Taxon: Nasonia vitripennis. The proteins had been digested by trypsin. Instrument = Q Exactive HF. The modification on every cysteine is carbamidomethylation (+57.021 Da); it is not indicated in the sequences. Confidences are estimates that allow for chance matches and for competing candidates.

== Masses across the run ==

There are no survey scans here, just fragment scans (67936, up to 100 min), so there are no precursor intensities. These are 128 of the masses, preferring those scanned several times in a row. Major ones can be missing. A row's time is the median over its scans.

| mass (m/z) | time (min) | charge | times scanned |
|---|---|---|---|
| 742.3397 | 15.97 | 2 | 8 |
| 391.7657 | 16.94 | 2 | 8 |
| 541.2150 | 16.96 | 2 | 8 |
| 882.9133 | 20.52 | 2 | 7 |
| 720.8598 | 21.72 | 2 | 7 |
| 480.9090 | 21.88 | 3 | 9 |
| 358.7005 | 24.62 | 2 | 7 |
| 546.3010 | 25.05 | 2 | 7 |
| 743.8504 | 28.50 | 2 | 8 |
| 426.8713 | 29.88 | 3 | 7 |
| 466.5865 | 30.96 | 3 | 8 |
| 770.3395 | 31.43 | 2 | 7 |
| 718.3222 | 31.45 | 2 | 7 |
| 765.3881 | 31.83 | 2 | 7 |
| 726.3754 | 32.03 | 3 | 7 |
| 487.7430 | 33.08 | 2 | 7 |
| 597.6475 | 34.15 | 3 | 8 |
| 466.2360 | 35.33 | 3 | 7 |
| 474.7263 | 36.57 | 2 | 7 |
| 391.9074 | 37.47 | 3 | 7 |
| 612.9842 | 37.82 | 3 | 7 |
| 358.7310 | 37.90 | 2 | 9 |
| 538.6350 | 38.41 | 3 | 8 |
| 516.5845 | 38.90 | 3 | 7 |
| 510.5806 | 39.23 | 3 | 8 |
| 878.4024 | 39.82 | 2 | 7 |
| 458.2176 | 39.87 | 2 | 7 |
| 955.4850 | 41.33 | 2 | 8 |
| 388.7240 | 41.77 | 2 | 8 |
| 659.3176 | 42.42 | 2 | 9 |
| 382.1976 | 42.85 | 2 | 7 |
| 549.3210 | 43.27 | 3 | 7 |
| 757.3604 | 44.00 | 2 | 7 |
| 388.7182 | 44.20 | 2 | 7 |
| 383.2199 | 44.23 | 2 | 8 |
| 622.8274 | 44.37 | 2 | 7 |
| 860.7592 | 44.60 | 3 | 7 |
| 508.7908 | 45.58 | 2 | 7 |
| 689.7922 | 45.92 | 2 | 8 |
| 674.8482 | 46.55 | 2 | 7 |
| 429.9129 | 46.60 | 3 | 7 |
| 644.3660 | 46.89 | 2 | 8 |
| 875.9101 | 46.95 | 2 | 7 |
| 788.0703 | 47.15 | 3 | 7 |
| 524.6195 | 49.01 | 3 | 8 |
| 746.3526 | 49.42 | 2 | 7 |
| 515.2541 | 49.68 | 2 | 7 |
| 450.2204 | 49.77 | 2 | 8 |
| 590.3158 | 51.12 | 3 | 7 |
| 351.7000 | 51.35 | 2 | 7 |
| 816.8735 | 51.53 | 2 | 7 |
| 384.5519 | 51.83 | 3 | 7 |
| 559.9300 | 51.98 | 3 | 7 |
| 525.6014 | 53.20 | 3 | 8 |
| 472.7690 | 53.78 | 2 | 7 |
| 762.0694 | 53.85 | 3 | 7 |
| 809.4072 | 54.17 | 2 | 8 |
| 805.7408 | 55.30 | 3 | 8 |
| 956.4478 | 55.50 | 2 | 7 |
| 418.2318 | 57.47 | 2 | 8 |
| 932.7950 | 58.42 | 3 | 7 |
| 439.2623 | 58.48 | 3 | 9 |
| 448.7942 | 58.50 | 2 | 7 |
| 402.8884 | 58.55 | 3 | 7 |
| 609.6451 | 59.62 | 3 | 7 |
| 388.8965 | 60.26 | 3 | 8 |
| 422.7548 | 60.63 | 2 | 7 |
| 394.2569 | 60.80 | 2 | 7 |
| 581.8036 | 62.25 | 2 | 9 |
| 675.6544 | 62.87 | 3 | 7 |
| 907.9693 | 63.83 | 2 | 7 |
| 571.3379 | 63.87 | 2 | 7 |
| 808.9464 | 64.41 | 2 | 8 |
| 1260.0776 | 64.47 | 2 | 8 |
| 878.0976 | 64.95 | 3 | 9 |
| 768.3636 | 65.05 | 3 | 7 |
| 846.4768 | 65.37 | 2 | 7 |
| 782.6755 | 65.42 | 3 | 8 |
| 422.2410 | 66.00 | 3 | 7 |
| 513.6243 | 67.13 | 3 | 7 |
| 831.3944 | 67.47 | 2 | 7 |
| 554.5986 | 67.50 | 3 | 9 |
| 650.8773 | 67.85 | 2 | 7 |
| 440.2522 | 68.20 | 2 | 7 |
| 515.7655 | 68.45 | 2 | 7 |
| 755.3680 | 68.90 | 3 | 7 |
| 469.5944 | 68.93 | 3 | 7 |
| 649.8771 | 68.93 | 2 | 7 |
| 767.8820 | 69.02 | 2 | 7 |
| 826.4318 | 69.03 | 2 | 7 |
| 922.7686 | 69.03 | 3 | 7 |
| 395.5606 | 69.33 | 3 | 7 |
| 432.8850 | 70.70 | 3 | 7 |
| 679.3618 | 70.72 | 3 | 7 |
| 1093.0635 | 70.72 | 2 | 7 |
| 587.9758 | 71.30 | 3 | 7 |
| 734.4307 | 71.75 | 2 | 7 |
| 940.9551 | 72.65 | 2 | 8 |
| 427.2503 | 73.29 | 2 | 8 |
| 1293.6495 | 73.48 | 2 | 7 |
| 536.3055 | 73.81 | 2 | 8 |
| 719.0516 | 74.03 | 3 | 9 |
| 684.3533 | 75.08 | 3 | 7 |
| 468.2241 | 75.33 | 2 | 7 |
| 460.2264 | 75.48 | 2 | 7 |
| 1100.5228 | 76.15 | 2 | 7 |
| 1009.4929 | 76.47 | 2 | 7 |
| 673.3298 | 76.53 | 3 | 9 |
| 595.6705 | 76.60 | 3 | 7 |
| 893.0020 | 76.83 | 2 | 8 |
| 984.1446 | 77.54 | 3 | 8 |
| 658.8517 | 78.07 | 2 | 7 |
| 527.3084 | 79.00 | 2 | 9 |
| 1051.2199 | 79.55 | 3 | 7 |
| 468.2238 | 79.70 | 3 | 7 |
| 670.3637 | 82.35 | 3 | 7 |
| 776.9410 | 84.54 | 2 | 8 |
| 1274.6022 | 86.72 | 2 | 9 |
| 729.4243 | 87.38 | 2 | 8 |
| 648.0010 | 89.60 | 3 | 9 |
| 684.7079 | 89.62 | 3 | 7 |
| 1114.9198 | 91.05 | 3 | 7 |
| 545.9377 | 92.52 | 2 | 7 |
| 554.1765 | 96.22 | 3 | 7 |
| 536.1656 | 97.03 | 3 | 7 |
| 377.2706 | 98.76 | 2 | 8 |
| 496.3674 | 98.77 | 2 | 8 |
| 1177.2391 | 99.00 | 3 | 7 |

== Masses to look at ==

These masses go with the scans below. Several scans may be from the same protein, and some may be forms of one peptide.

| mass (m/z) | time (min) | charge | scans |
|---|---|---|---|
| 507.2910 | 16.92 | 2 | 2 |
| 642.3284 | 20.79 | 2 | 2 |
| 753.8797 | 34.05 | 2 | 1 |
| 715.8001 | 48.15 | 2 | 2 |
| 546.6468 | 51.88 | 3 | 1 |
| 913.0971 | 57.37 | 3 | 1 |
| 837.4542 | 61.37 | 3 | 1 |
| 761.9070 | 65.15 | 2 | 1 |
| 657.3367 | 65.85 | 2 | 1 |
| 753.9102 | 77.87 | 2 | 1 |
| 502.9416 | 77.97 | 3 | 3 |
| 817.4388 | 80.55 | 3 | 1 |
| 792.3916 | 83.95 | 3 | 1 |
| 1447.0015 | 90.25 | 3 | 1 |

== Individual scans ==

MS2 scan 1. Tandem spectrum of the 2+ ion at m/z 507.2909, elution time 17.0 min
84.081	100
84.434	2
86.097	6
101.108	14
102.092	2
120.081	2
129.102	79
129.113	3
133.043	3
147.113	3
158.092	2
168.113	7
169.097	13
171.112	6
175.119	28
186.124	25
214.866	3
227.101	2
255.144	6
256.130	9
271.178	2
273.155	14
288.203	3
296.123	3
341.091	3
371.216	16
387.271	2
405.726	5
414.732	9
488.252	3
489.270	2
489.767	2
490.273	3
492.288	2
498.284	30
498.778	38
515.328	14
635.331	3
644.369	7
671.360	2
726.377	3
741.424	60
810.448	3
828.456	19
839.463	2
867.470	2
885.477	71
Interpreted peaks: 175.12 y1 +R; 288.20 y2 +L; 387.27 y3 +V; 515.33 y4 +Q; 644.37 y5 +E; 741.42 y6 +P; 371.22 y6++; 828.46 y7 +S; 414.73 y7++; 885.48 y8 +G; 186.12 b2 +KG; 273.16 b3 +S; 726.38 b7; 839.46 b8 +L; 158.09 y1-NH3; 271.18 y2-NH3; 810.45 y7-H2O; 405.73 y7-H2O++; 867.47 y8-H2O; 168.11 b2-H2O; 169.10 b2-NH3; 255.14 b3-H2O; 256.13 b3-NH3; 101.11 a1; 498.28 prec-H2O++; 498.78 prec-NH3++; 227.10 internal PE; 84.08 K-NH3 immonium; 86.10 L/I immonium; 129.11 R immonium
Possible sequences:
  KGSPEQVLR (99%)
Source protein: 2-oxoglutarate dehydrogenase complex component E1 (A0A7M7QUE5)

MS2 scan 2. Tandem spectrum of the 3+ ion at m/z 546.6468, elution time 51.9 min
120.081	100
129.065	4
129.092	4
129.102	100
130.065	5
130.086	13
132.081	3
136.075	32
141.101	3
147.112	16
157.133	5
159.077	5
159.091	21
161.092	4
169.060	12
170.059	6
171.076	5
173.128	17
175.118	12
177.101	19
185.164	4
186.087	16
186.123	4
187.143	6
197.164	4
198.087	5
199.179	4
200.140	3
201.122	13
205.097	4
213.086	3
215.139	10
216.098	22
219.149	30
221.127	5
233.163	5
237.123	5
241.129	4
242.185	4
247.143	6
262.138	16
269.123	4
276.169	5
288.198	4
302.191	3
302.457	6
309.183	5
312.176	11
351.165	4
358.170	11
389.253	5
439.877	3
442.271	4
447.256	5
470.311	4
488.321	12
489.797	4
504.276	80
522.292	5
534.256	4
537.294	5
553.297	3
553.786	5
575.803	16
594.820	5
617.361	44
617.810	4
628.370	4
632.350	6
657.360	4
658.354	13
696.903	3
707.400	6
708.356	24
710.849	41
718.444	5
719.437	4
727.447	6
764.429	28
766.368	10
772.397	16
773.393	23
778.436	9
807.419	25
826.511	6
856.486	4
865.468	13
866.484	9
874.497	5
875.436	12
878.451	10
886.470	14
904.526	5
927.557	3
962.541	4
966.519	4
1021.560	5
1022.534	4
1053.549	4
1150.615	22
Interpreted peaks: 147.11 y1 +K; 262.14 y2 +D; 447.26 y4 +GK; 504.28 y5 +G; 617.36 y6 +I; 309.18 y6++; 764.43 y7 +F; 865.47 y8 +T; 966.52 y9 +T; 1053.55 y10 +S; 1150.62 y11 +P; 575.80 y11++; 632.35 y12++ +L; 247.14 b2 +VF; 488.32 b4 +KL; 874.50 b8; 1021.56 b9 +F; 129.10 y1-H2O; 130.09 y1-NH3; 470.31 b4-H2O; 856.49 b8-H2O; 219.15 a2; 358.17 internal GGKD; 389.25 internal FKL; 534.26 internal PSTTF; 120.08 F immonium
Possible sequences:
  VFKLPSTTFIGGKDK (99%)
Source protein: 2-oxoglutarate dehydrogenase complex component E1 (A0A7M7QUE5)

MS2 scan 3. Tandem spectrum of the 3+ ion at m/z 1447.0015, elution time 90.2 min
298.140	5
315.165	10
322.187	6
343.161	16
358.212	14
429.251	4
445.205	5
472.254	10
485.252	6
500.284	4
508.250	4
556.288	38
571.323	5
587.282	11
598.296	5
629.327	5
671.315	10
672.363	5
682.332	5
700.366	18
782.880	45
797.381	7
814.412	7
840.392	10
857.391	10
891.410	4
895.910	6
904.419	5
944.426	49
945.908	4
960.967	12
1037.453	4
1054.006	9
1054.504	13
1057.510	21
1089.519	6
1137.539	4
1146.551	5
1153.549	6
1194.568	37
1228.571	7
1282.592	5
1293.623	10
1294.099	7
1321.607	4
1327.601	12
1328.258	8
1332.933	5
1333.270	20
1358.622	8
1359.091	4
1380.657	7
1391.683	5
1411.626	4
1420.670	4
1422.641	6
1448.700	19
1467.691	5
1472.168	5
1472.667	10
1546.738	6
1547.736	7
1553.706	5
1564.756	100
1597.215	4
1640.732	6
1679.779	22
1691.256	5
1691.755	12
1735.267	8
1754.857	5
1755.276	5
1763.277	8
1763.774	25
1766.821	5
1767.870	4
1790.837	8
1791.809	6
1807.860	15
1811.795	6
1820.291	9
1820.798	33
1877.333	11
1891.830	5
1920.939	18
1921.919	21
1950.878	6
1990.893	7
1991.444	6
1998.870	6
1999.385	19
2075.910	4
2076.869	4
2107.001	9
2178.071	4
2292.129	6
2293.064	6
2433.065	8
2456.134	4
Interpreted peaks: 322.19 y2 +FR; 485.25 y3 +Y; 556.29 y4 +A; 671.32 y5 +D; 857.39 y6 +W; 944.43 y7 +S; 1057.51 y8 +I; 1194.57 y9 +H; 1293.62 y10 +V; 1380.66 y11 +S; 1467.69 y12 +S; 1564.76 y13 +P; 782.88 y13++; 1679.78 y14 +D; 840.39 y14++; 1807.86 y15 +Q; 904.42 y15++; 1920.94 y16 +L; 960.97 y16++; 2107.00 y17 +W; 1054.01 y17++; 2178.07 y18 +A; 1089.52 y18++; 1422.64 y23++; 1472.17 y24++ +V; 1553.71 y25++ +Y; 1597.22 y26++ +S; 1640.73 y27++ +S; 1691.26 y28++ +T; 1763.28 y30++ +GS; 1820.29 y31++ +N; 343.16 b4; 587.28 b6 +PF; 700.37 b7 +L; 814.41 b8 +N; 1146.55 b12; 682.33 y11-NH3++; 1546.74 y13-H2O; 1547.74 y13-NH3; 1790.84 y15-NH3; 895.91 y15-NH3++; 1137.54 y19-H2O++; 1811.80 y31-NH3++; 797.38 b8-NH3; 315.17 a4; 298.14 internal AEP; 358.21 internal PFL; 445.21 internal AEPF; 472.25 internal PFLN; 508.25 internal PSSVH; 1054.50 y17++ isotope; 1472.67 y24++ isotope; 1691.76 y28++ isotope; 1763.77 y30++ isotope; 1820.80 y31++ isotope
Possible sequences:
  AAAEPFLNGSTSSYVEEMYNAWLQDPSSVHISWDAYFR (99%)
Source protein: 2-oxoglutarate dehydrogenase complex component E1 (A0A7M7QUE5)

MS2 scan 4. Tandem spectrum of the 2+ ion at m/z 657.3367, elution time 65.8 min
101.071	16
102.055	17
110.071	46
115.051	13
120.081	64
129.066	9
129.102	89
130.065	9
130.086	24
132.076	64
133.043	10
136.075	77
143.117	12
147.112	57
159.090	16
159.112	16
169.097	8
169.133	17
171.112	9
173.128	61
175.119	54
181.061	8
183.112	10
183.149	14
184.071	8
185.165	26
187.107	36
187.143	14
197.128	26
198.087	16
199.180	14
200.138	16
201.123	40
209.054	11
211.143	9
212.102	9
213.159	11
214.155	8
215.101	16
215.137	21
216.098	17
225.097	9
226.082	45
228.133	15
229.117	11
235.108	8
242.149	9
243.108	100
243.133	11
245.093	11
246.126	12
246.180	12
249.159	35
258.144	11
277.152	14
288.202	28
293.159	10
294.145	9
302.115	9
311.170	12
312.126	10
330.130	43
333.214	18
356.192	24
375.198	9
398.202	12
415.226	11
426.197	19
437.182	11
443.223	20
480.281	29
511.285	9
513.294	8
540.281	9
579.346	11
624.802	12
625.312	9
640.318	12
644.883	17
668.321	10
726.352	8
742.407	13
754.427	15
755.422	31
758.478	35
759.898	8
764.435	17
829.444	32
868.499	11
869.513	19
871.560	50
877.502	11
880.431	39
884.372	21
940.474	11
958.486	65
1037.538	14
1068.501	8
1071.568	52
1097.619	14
Interpreted peaks: 147.11 y1 +K; 246.18 y2 +V; 333.21 y3 +S; 480.28 y4 +F; 579.35 y5 +V; 742.41 y6 +Y; 829.44 y7 +S; 415.23 y7++; 958.49 y8 +E; 1071.57 y9 +I; 243.11 b2 +NQ; 356.19 b3 +I; 1068.50 b9; 129.10 y1-H2O; 130.09 y1-NH3; 940.47 y8-H2O; 225.10 b2-H2O; 226.08 b2-NH3; 101.07 Q immonium; 102.06 E immonium; 120.08 F immonium; 136.08 Y immonium
Possible sequences:
  NQIESYVFSVK (90%)
Source protein: Uncharacterized protein (A0A7M7T795)

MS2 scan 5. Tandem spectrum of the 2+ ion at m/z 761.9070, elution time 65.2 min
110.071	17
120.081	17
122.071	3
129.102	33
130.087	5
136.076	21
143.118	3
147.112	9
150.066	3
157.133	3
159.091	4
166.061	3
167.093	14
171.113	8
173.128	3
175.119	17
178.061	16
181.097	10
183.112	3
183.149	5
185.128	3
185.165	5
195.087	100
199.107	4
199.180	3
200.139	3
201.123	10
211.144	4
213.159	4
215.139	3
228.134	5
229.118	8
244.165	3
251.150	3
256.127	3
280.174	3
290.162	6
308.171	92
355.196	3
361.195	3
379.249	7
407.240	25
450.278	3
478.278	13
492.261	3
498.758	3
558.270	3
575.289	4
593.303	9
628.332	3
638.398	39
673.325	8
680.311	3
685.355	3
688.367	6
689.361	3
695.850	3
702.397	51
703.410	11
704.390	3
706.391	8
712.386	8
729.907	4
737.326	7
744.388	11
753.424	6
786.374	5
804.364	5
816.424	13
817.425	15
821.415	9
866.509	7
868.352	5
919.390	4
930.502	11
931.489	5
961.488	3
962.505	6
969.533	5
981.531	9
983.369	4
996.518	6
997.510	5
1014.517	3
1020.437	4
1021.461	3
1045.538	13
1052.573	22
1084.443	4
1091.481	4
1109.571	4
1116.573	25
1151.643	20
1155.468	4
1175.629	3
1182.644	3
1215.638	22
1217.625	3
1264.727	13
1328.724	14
Interpreted peaks: 175.12 y1 +R; 492.26 y4 +GIM(+15.99); 702.40 y6 +PL; 817.43 y7 +D; 930.50 y8 +L; 1045.54 y9 +D; 1116.57 y10 +A; 1215.64 y11 +V; 1328.72 y12 +L; 195.09 b2 +GH; 308.17 b3 +L; 407.24 b4 +V; 478.28 b5 +A; 593.30 b6 +D; 706.39 b7 +L; 821.42 b8 +D; 638.40 y6-CH4SO; 753.42 y7-CH4SO; 866.51 y8-CH4SO; 981.53 y9-CH4SO; 1052.57 y10-CH4SO; 1151.64 y11-CH4SO; 1264.73 y12-CH4SO; 290.16 b3-H2O; 575.29 b6-H2O; 167.09 a2; 280.17 a3; 729.91 prec-CH4SO++; 143.12 internal VA-CO; 171.11 internal VA; 185.17 internal LV-CO; 201.12 internal DL-CO; 213.16 internal LV; 229.12 internal DL; 251.15 internal HL; 110.07 H immonium
Possible sequences:
  GHLVADLDPLGIM(+15.99)R (99%)
Source protein: 2-oxoglutarate dehydrogenase complex component E1 (A0A7M7QUE5)
Probable co-eluting peptide: IPSAVGYQPTLATDMGTM(+15.99)QER/3 at m/z 761.36, with 211.14 b2; 688.37 b7; 737.33 y6; 816.42 b8; 1084.44 y9

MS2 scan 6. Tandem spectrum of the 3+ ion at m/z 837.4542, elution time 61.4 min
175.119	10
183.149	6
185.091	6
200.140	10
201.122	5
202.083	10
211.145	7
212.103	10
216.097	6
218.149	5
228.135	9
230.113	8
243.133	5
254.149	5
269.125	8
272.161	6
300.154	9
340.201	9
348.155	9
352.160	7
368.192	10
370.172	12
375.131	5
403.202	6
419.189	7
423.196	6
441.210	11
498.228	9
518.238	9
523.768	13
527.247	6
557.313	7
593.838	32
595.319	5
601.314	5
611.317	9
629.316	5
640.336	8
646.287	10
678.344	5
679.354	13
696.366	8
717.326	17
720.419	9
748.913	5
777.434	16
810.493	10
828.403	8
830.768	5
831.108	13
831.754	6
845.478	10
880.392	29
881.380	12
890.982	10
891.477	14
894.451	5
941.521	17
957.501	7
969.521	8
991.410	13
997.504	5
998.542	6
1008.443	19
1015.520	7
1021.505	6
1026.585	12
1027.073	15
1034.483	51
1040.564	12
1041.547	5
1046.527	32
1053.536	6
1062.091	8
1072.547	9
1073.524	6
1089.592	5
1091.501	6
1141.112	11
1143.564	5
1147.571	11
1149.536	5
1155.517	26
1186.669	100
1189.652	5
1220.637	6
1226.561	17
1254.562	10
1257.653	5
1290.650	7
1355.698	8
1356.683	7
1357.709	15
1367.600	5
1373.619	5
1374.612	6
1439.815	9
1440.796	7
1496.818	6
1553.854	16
Interpreted peaks: 218.15 y2 +AK; 1186.67 y11; 593.84 y11++; 1439.82 y14 +PGV; 720.42 y14++; 1496.82 y15 +G; 748.91 y15++; 1553.85 y16 +G; 777.43 y16++; 890.98 y18++ +NI; 941.52 y19++ +T; 1026.59 y21++ +GI; 1062.09 y22++ +A; 1141.11 y24++ +GT; 230.11 b3 +SAA; 629.32 b8; 957.50 b11 +TNI; 200.14 y2-H2O; 201.12 y2-NH3; 212.10 b3-H2O; 269.13 b4-H2O; 370.17 b5-H2O; 441.21 b6-H2O; 498.23 b7-H2O; 611.32 b8-H2O; 997.50 b12-NH3; 1053.54 b13-H2O; 228.14 internal IGG; 254.15 internal PGV; 272.16 internal GIT; 891.48 y18++ isotope
Possible sequences:
  SAAGTAGITNIGGPGVPSATEKLELAK (90%)
Source protein: Probable ATP-dependent RNA helicase DDX46 (A0A7M7TE35)
Probable co-eluting peptide: VAEFAFQYAQDNNR/2 at m/z 836.89, with 175.12 y1; 300.15 b3; 403.20 y3; 646.29 y5; 717.33 y6; 880.39 y7; 1008.44 y8; 1155.52 y9; 1226.56 y10; 1373.62 y11

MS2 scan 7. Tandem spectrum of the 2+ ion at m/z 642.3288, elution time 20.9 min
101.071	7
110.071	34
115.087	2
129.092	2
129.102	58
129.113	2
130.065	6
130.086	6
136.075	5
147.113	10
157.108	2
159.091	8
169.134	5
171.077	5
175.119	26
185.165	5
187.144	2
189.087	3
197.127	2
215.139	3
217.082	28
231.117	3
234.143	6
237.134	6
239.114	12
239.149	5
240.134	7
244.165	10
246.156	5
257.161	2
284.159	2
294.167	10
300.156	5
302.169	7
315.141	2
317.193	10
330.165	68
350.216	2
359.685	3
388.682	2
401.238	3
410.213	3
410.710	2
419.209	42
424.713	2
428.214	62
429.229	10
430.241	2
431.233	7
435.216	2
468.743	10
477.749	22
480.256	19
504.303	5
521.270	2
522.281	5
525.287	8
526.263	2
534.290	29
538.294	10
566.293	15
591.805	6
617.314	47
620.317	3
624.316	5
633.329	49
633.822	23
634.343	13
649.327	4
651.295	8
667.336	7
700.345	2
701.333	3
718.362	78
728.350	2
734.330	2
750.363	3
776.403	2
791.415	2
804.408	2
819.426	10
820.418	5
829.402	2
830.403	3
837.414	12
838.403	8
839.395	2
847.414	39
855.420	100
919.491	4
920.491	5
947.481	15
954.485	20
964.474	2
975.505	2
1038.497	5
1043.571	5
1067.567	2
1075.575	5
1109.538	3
Interpreted peaks: 175.12 y1 +R; 246.16 y2 +A; 317.19 y3 +A; 480.26 y4 +Y; 617.31 y5 +H; 718.36 y6 +T; 359.69 y6++; 855.42 y7 +H; 428.21 y7++; 954.49 y8 +V; 477.75 y8++; 1067.57 y9 +L; 534.29 y9++; 591.81 y10++ +D; 217.08 b2 +TD; 330.17 b3 +L; 429.23 b4 +V; 566.29 b5 +H; 667.34 b6 +T; 1038.50 b9 +HYA; 1109.54 b10 +A; 157.11 y1-H2O; 700.35 y6-H2O; 701.33 y6-NH3; 837.41 y7-H2O; 419.21 y7-H2O++; 468.74 y8-H2O++; 525.29 y9-H2O++; 649.33 b6-H2O; 189.09 a2; 302.17 a3; 401.24 a4; 538.29 a5; 237.13 internal VH; 239.11 internal HT; 350.22 internal LVH; 110.07 H immonium; 129.11 R immonium; 136.08 Y immonium
Possible sequences:
  TDLVHTHYAAR (99%)
Source protein: 2-oxoglutarate dehydrogenase complex component E1 (A0A7M7QUE5)
Probable co-eluting peptide: RHPLEWQKPVSENSSK/3 at m/z 641.33, with 147.11 y1; 234.14 y2; 294.17 b2; 435.22 y4; 504.30 b4; 651.30 y6; 750.36 y7; 819.43 b6; 847.41 y8; 947.48 b7; 975.51 y9; 1075.58 b8

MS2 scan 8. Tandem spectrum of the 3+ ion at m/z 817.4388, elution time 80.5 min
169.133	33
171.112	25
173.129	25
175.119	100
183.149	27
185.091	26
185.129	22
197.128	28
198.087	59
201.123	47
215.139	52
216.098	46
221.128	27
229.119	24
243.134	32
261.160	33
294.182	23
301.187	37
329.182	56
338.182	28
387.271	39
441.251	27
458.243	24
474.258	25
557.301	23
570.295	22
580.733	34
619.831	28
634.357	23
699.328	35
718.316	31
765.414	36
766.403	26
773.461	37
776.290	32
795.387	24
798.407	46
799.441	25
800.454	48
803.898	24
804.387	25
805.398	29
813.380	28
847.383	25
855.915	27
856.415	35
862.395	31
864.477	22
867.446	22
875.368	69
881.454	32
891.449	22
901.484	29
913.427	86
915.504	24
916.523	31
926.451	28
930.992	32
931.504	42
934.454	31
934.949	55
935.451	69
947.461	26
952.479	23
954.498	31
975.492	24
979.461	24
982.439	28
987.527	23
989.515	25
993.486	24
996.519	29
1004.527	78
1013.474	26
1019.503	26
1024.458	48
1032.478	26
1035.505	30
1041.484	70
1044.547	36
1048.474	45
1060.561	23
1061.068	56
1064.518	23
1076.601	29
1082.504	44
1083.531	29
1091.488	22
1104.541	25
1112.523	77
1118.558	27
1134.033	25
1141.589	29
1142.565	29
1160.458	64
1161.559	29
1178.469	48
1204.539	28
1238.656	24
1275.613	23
Interpreted peaks: 634.36 y5; 1076.60 y9; 881.45 y15++; 930.99 y16++ +V; 1004.53 y17++ +F; 1061.07 y18++ +I; 216.10 b3 +GSA; 329.18 b4 +I; 795.39 b15++; 198.09 b3-H2O; 301.19 a4
Possible sequences:
  GSAIIFVDKQENADTLLKDLMK as its M+1 isotope (90%)
Source protein: Probable ATP-dependent RNA helicase DDX46 (A0A7M7TE35)

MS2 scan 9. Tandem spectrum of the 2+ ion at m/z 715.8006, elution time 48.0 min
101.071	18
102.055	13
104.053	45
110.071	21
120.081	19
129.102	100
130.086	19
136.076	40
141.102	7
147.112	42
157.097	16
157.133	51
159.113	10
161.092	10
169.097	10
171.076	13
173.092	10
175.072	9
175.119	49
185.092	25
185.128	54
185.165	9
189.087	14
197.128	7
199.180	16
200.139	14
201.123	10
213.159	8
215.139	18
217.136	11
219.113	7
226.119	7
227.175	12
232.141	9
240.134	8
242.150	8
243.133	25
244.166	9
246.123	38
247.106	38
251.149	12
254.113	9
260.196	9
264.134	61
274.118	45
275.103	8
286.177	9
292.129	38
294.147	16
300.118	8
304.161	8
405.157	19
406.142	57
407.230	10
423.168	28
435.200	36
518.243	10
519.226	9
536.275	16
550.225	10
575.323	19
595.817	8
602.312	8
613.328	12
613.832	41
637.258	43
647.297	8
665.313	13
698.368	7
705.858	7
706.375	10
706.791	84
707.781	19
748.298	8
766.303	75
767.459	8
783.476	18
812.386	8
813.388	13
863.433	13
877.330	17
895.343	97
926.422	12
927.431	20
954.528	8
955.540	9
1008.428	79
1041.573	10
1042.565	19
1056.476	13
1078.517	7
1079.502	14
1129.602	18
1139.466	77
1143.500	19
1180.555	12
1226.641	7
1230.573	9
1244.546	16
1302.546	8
Interpreted peaks: 175.12 y1 +R; 304.16 y2 +E; 435.20 y3 +M; 550.23 y4 +D; 637.26 y5 +S; 766.30 y6 +E; 895.34 y7 +E; 1008.43 y8 +L; 1139.47 y9 +M; 292.13 b2 +QY; 423.17 b3 +M; 748.30 y6-H2O; 877.33 y7-H2O; 274.12 b2-H2O; 275.10 b2-NH3; 405.16 b3-H2O; 406.14 b3-NH3; 518.24 b4-H2O; 519.23 b4-NH3; 101.07 a1; 264.13 a2; 706.79 prec-H2O++; 215.14 internal LE-CO; 243.13 internal LE; 102.06 E immonium; 104.05 M immonium; 136.08 Y immonium
Possible sequences:
  QYMLEESDMER (99%)
Source protein: 2-oxoglutarate dehydrogenase complex component E1 (A0A7M7QUE5)

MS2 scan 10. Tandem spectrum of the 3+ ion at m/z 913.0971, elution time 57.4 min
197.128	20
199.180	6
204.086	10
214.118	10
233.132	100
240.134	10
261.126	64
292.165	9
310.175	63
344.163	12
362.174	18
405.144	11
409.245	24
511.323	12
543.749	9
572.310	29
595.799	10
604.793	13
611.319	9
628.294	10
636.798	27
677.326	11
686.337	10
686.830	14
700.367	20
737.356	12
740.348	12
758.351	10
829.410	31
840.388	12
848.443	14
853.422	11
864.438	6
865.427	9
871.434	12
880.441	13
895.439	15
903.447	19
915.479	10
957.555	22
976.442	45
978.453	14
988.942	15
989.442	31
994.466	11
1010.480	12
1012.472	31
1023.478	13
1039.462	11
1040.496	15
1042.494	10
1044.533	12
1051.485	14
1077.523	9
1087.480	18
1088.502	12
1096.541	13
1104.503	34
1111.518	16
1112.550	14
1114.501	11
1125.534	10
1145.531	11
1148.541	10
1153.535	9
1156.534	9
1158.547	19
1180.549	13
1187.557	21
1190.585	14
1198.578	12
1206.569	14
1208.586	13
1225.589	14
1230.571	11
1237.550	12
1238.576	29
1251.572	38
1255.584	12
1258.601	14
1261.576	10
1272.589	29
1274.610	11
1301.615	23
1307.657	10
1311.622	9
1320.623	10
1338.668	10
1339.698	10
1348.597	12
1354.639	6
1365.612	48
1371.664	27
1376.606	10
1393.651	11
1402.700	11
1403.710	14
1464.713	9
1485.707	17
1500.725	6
Interpreted peaks: 737.36 y6; 865.43 y7 +Q; 994.47 y8 +E; 1051.49 y9 +G; 1237.55 y11 +GE; 740.35 y13++ +IE; 1255.58 y21++; 1145.53 b9; 1258.60 b10 +L; 1371.66 b11 +I; 686.34 b11++; 1500.73 b12 +E; 976.44 y8-H2O; 1348.60 y12-H2O; 1012.47 b8-H2O; 1354.64 b11-NH3
Possible sequences:
  LNYQPREEDLIEGEGEQGEQTFR (90%)
Source protein: Probable ATP-dependent RNA helicase DDX46 (A0A7M7TE35)

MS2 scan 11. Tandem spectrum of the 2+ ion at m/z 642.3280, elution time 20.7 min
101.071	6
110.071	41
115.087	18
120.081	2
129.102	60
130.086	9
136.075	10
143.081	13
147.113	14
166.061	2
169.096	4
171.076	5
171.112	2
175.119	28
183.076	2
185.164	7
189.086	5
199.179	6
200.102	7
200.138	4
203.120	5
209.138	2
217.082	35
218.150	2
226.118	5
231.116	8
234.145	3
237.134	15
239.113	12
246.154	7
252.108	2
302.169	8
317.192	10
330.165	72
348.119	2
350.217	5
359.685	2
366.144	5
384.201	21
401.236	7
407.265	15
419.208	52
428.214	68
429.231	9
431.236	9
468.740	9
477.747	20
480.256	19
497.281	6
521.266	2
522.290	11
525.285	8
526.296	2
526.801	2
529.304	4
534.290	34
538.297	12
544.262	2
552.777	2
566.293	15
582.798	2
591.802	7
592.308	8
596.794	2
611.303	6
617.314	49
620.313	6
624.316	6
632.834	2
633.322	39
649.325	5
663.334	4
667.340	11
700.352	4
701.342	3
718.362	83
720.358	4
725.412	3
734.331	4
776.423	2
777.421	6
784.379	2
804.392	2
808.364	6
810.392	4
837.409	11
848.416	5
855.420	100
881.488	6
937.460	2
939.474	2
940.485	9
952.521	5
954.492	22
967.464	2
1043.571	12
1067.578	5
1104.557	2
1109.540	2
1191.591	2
The same precursor as scan 7 and at about the same time. Recurring here: that scan's y6++, y7, y7++, y8, y8++, y9, y9++ and y10++.
Interpreted peaks: 175.12 y1 +R; 246.15 y2 +A; 317.19 y3 +A; 480.26 y4 +Y; 617.31 y5 +H; 718.36 y6 +T; 359.69 y6++; 855.42 y7 +H; 428.21 y7++; 954.49 y8 +V; 477.75 y8++; 1067.58 y9 +L; 534.29 y9++; 591.80 y10++ +D; 217.08 b2 +TD; 330.17 b3 +L; 429.23 b4 +V; 566.29 b5 +H; 667.34 b6 +T; 804.39 b7 +H; 967.46 b8 +Y; 1109.54 b10 +AA; 700.35 y6-H2O; 701.34 y6-NH3; 837.41 y7-H2O; 419.21 y7-H2O++; 937.46 y8-NH3; 468.74 y8-H2O++; 525.29 y9-H2O++; 582.80 y10-H2O++; 649.33 b6-H2O; 189.09 a2; 302.17 a3; 401.24 a4; 538.30 a5; 633.32 prec-H2O++; 115.09 internal AA-CO; 143.08 internal AA; 209.14 internal VH-CO; 237.13 internal VH; 239.11 internal HT; 350.22 internal LVH; 110.07 H immonium; 136.08 Y immonium; 592.31 y10++ isotope
Possible sequences:
  TDLVHTHYAAR (99%)
Source protein: 2-oxoglutarate dehydrogenase complex component E1 (A0A7M7QUE5)

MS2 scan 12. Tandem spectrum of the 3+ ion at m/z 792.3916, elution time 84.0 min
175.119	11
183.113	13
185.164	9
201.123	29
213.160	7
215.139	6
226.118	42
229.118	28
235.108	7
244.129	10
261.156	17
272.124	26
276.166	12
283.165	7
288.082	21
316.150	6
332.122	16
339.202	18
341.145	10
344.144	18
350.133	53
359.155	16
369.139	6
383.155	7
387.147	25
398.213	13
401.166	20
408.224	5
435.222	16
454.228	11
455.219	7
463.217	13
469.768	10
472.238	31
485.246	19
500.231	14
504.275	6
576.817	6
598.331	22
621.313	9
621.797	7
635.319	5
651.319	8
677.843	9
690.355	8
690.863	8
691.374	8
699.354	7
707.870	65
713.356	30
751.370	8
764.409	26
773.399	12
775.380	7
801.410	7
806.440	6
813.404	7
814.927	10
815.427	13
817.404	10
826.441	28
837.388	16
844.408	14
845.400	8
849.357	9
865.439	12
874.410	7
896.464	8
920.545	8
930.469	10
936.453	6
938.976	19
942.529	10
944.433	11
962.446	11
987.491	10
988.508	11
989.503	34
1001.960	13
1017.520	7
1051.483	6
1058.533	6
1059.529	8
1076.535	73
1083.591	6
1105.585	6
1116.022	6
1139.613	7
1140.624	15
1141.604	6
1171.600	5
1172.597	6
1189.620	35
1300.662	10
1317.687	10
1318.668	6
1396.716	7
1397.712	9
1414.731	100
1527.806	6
Interpreted peaks: nothing assigned
Possible sequences: no reliable match
Part of the spectrum fits: LDDGVFSDLPQLSYLDLSHNK/3 at m/z 792.73, with 229.12 b2; 261.16 y2; 344.14 b3; 398.21 y3; 401.17 b4; 485.25 y4; 500.23 b5; 598.33 y5; 713.36 y6; 826.44 y7; 849.36 b8; 962.45 b9; 989.50 y8; 1076.54 y9; 1189.62 y10; 1317.69 y11; 1414.73 y12

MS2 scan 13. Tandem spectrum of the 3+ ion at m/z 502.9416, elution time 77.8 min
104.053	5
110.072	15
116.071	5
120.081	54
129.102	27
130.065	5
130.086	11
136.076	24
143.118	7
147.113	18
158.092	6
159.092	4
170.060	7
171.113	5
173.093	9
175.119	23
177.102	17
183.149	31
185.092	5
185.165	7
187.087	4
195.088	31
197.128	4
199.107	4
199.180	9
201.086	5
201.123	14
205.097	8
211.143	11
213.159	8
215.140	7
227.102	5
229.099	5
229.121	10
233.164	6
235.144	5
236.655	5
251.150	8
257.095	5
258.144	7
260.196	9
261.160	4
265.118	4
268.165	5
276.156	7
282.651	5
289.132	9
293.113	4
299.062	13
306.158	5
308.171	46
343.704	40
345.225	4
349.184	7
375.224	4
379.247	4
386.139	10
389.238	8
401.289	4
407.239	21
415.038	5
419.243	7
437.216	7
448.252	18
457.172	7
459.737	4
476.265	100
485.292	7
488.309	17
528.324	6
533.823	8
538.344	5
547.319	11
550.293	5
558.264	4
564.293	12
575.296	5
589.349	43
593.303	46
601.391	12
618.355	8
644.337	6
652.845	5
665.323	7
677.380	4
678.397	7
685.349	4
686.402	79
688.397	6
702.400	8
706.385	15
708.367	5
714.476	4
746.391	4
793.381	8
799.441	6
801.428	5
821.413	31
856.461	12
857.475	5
Compared with scan 5, this peptide measures about 16.00 Da lighter. The peaks in common include that scan's b2, b3, b4, b6, b7, b8 and y1. Moved by the same mass: that scan's y4 to 476.27, y6 to 686.40, y7 to 801.43.
Interpreted peaks: 175.12 y1 +R; 306.16 y2 +M; 419.24 y3 +I; 476.27 y4 +G; 589.35 y5 +L; 686.40 y6 +P; 343.70 y6++; 801.43 y7 +D; 195.09 b2 +GH; 308.17 b3 +L; 407.24 b4 +V; 593.30 b6 +AD; 706.39 b7 +L; 821.41 b8 +D; 459.74 b9++ +P; 158.09 y1-NH3; 289.13 y2-NH3; 575.30 b6-H2O; 379.25 a4; 678.40 a7; 143.12 internal VA-CO; 171.11 internal VA; 183.15 internal PL-CO; 185.17 internal LV-CO; 211.14 internal PL; 213.16 internal LV; 268.17 internal PLG; 104.05 M immonium; 110.07 H immonium
Possible sequences:
  GHLVADLDPLGIMR (99%)
Source protein: 2-oxoglutarate dehydrogenase complex component E1 (A0A7M7QUE5)
Probable co-eluting peptide: LHDALDQLLVLEK/3 at m/z 502.95, with 147.11 y1; 251.15 b2; 276.16 y2; 389.24 y3; 437.22 b4; 488.31 y4; 601.39 y5; 665.32 b6; 714.48 y6; 793.38 b7

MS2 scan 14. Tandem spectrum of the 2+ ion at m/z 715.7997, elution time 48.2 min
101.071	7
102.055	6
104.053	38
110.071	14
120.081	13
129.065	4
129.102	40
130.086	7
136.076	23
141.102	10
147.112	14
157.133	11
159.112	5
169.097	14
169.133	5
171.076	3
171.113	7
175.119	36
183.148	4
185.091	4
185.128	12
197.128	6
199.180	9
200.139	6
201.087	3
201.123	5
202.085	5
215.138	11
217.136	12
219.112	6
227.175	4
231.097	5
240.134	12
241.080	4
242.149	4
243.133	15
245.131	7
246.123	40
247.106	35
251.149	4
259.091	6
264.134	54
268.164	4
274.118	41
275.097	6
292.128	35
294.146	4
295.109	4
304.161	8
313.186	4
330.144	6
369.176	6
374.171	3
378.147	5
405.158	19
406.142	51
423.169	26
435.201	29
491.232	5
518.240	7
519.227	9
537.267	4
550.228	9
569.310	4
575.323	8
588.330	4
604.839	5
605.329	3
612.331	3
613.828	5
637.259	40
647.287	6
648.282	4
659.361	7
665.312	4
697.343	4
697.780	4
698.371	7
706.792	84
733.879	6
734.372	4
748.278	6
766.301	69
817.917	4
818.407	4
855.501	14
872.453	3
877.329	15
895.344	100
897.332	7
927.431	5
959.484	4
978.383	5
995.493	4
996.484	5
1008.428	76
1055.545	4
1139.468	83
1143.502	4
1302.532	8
Same precursor as scan 9 and at about the same time. Shared peaks include that scan's y2, y3, y4, y5, y6, y7, y8 and y9.
Interpreted peaks: 175.12 y1 +R; 304.16 y2 +E; 435.20 y3 +M; 550.23 y4 +D; 637.26 y5 +S; 766.30 y6 +E; 895.34 y7 +E; 1008.43 y8 +L; 1139.47 y9 +M; 1302.53 y10 +Y; 292.13 b2 +QY; 423.17 b3 +M; 877.33 y7-H2O; 274.12 b2-H2O; 405.16 b3-H2O; 406.14 b3-NH3; 518.24 b4-H2O; 519.23 b4-NH3; 647.29 b5-H2O; 978.38 b8-H2O; 101.07 a1; 264.13 a2; 706.79 prec-H2O++; 215.14 internal LE-CO; 217.14 internal ML-CO; 231.10 internal EE-CO; 241.08 internal EE-H2O; 243.13 internal LE; 245.13 internal ML; 259.09 internal EE; 295.11 internal YM; 374.17 internal MLE; 102.06 E immonium; 104.05 M immonium; 136.08 Y immonium
Possible sequences:
  QYMLEESDMER (99%)
Source protein: 2-oxoglutarate dehydrogenase complex component E1 (A0A7M7QUE5)

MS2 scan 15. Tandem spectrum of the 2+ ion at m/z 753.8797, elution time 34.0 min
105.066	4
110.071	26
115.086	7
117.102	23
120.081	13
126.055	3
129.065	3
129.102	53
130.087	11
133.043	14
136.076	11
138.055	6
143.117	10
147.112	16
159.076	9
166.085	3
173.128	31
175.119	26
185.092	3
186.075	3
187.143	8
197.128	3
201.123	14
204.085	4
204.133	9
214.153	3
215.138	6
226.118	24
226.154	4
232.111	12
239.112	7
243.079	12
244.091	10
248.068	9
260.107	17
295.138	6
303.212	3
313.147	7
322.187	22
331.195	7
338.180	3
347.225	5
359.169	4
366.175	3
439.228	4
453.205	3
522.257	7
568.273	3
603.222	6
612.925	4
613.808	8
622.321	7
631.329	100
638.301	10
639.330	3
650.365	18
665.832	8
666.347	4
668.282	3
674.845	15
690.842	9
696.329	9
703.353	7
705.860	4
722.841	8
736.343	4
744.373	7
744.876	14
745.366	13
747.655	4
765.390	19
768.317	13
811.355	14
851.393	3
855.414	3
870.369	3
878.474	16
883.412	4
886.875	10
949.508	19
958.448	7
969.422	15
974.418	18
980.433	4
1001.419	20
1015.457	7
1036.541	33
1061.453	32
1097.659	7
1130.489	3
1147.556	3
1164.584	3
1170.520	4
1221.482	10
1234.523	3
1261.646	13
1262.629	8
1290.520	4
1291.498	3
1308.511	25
Interpreted peaks: 175.12 y1 +R; 322.19 y2 +F; 522.26 y4 +AE; 650.37 y5 +K; 765.39 y6 +D; 878.47 y7 +I; 949.51 y8 +A; 1036.54 y9 +S; 1164.58 y10 +Q; 1261.65 y11 +P; 631.33 y11++; 674.85 y12++ +S; 703.35 y13++ +G; 159.08 b2 +TG; 1147.56 y10-NH3; 622.32 y11-H2O++; 665.83 y12-H2O++; 453.21 b5-H2O; 744.88 prec-H2O++; 745.37 prec-NH3++; 295.14 internal SPQ-H2O; 313.15 internal SPQ; 120.08 F immonium
Possible sequences:
  TGSPQSAIDKAEFR (99%)
Source protein: Acylphosphatase (100123723, A0A7M7G8Q4)

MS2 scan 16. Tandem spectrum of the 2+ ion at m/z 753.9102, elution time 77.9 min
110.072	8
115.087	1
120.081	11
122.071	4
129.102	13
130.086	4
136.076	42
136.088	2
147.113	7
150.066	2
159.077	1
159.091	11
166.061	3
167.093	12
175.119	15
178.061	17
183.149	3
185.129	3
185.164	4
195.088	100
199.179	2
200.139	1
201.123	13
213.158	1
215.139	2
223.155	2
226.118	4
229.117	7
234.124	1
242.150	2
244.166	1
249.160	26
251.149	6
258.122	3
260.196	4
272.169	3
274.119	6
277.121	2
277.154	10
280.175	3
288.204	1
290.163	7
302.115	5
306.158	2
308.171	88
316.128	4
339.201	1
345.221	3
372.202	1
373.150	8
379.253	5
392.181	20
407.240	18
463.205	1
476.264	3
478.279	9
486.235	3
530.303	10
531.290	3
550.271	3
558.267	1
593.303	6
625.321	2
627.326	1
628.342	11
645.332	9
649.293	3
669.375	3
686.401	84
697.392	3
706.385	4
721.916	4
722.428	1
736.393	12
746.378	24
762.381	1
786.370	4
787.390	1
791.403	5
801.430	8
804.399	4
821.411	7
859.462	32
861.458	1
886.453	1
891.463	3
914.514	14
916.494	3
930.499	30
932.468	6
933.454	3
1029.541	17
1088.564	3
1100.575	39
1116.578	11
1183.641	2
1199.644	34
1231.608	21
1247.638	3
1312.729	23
The same neutral mass as scan 13, at another charge and at about the same time. The peaks in common include scan 13's b6, b7, b8, y1, y2, y4, y6 and y7.
Interpreted peaks: 175.12 y1 +R; 306.16 y2 +M; 476.26 y4 +GI; 686.40 y6 +PL; 801.43 y7 +D; 914.51 y8 +L; 1029.54 y9 +D; 1100.58 y10 +A; 1199.64 y11 +V; 1312.73 y12 +L; 195.09 b2 +GH; 308.17 b3 +L; 407.24 b4 +V; 478.28 b5 +A; 593.30 b6 +D; 706.39 b7 +L; 821.41 b8 +D; 1088.56 b11 +PLG; 669.38 y6-NH3; 290.16 b3-H2O; 1183.64 b12-H2O; 167.09 a2; 280.18 a3; 185.16 internal LV-CO; 201.12 internal DL-CO; 213.16 internal LV; 223.16 internal HL-CO; 229.12 internal DL; 251.15 internal HL; 110.07 H immonium
Possible sequences:
  GHLVADLDPLGIMR (99%)
Source protein: 2-oxoglutarate dehydrogenase complex component E1 (A0A7M7QUE5)
Probable co-eluting peptide: YLDWALTDNAGIR/2 at m/z 754.38, with 277.15 b2; 288.20 y2; 345.22 y3; 392.18 b3; 530.30 y5; 645.33 y6; 649.29 b5; 746.38 y7; 762.38 b6; 859.46 y8; 930.50 y9; 1116.58 y10; 1231.61 y11

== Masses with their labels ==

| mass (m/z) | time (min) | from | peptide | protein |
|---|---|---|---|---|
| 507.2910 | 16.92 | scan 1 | KGSPEQVLR | 2-oxoglutarate dehydrogenase complex component E1 (A0A7M7QUE5) |
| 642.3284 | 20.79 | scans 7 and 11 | TDLVHTHYAAR | 2-oxoglutarate dehydrogenase complex component E1 (A0A7M7QUE5) |
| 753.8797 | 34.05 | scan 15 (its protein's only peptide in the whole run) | TGSPQSAIDKAEFR | Acylphosphatase (A0A7M7G8Q4) (rests on one peptide) |
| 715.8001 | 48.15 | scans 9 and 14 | QYMLEESDMER | 2-oxoglutarate dehydrogenase complex component E1 (A0A7M7QUE5) |
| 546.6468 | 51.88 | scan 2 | VFKLPSTTFIGGKDK | 2-oxoglutarate dehydrogenase complex component E1 (A0A7M7QUE5) |
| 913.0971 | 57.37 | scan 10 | LNYQPREEDLIEGEGEQGEQTFR | Probable ATP-dependent RNA helicase DDX46 (A0A7M7TE35) |
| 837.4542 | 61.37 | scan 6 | SAAGTAGITNIGGPGVPSATEKLELAK | Probable ATP-dependent RNA helicase DDX46 (A0A7M7TE35) |
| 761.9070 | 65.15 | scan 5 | GHLVADLDPLGIM(+15.99)R | 2-oxoglutarate dehydrogenase complex component E1 (A0A7M7QUE5) |
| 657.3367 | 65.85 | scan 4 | NQIESYVFSVK | Uncharacterized protein (A0A7M7T795) |
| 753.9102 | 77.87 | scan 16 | GHLVADLDPLGIMR | 2-oxoglutarate dehydrogenase complex component E1 (A0A7M7QUE5) |
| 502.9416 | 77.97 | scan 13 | GHLVADLDPLGIMR | 2-oxoglutarate dehydrogenase complex component E1 (A0A7M7QUE5) |
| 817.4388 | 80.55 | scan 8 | GSAIIFVDKQENADTLLKDLMK as its M+1 isotope | Probable ATP-dependent RNA helicase DDX46 (A0A7M7TE35) |
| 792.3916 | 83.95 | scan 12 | no label | - |
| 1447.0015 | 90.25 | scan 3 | AAAEPFLNGSTSSYVEEMYNAWLQDPSSVHISWDAYFR | 2-oxoglutarate dehydrogenase complex component E1 (A0A7M7QUE5) |

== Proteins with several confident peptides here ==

- Scans 1, 2, 3, 5, 7, 9, 11, 13, 14 and 16: 6 peptides of 2-oxoglutarate dehydrogenase complex component E1 (A0A7M7QUE5). These scans cover residues 53-90 and 154-213 of its 1027 residues.
- Scans 6, 8 and 10: 3 peptides of Probable ATP-dependent RNA helicase DDX46 (A0A7M7TE35). These scans cover residues 622-643, 835-861 and 915-937 of its 1039 residues.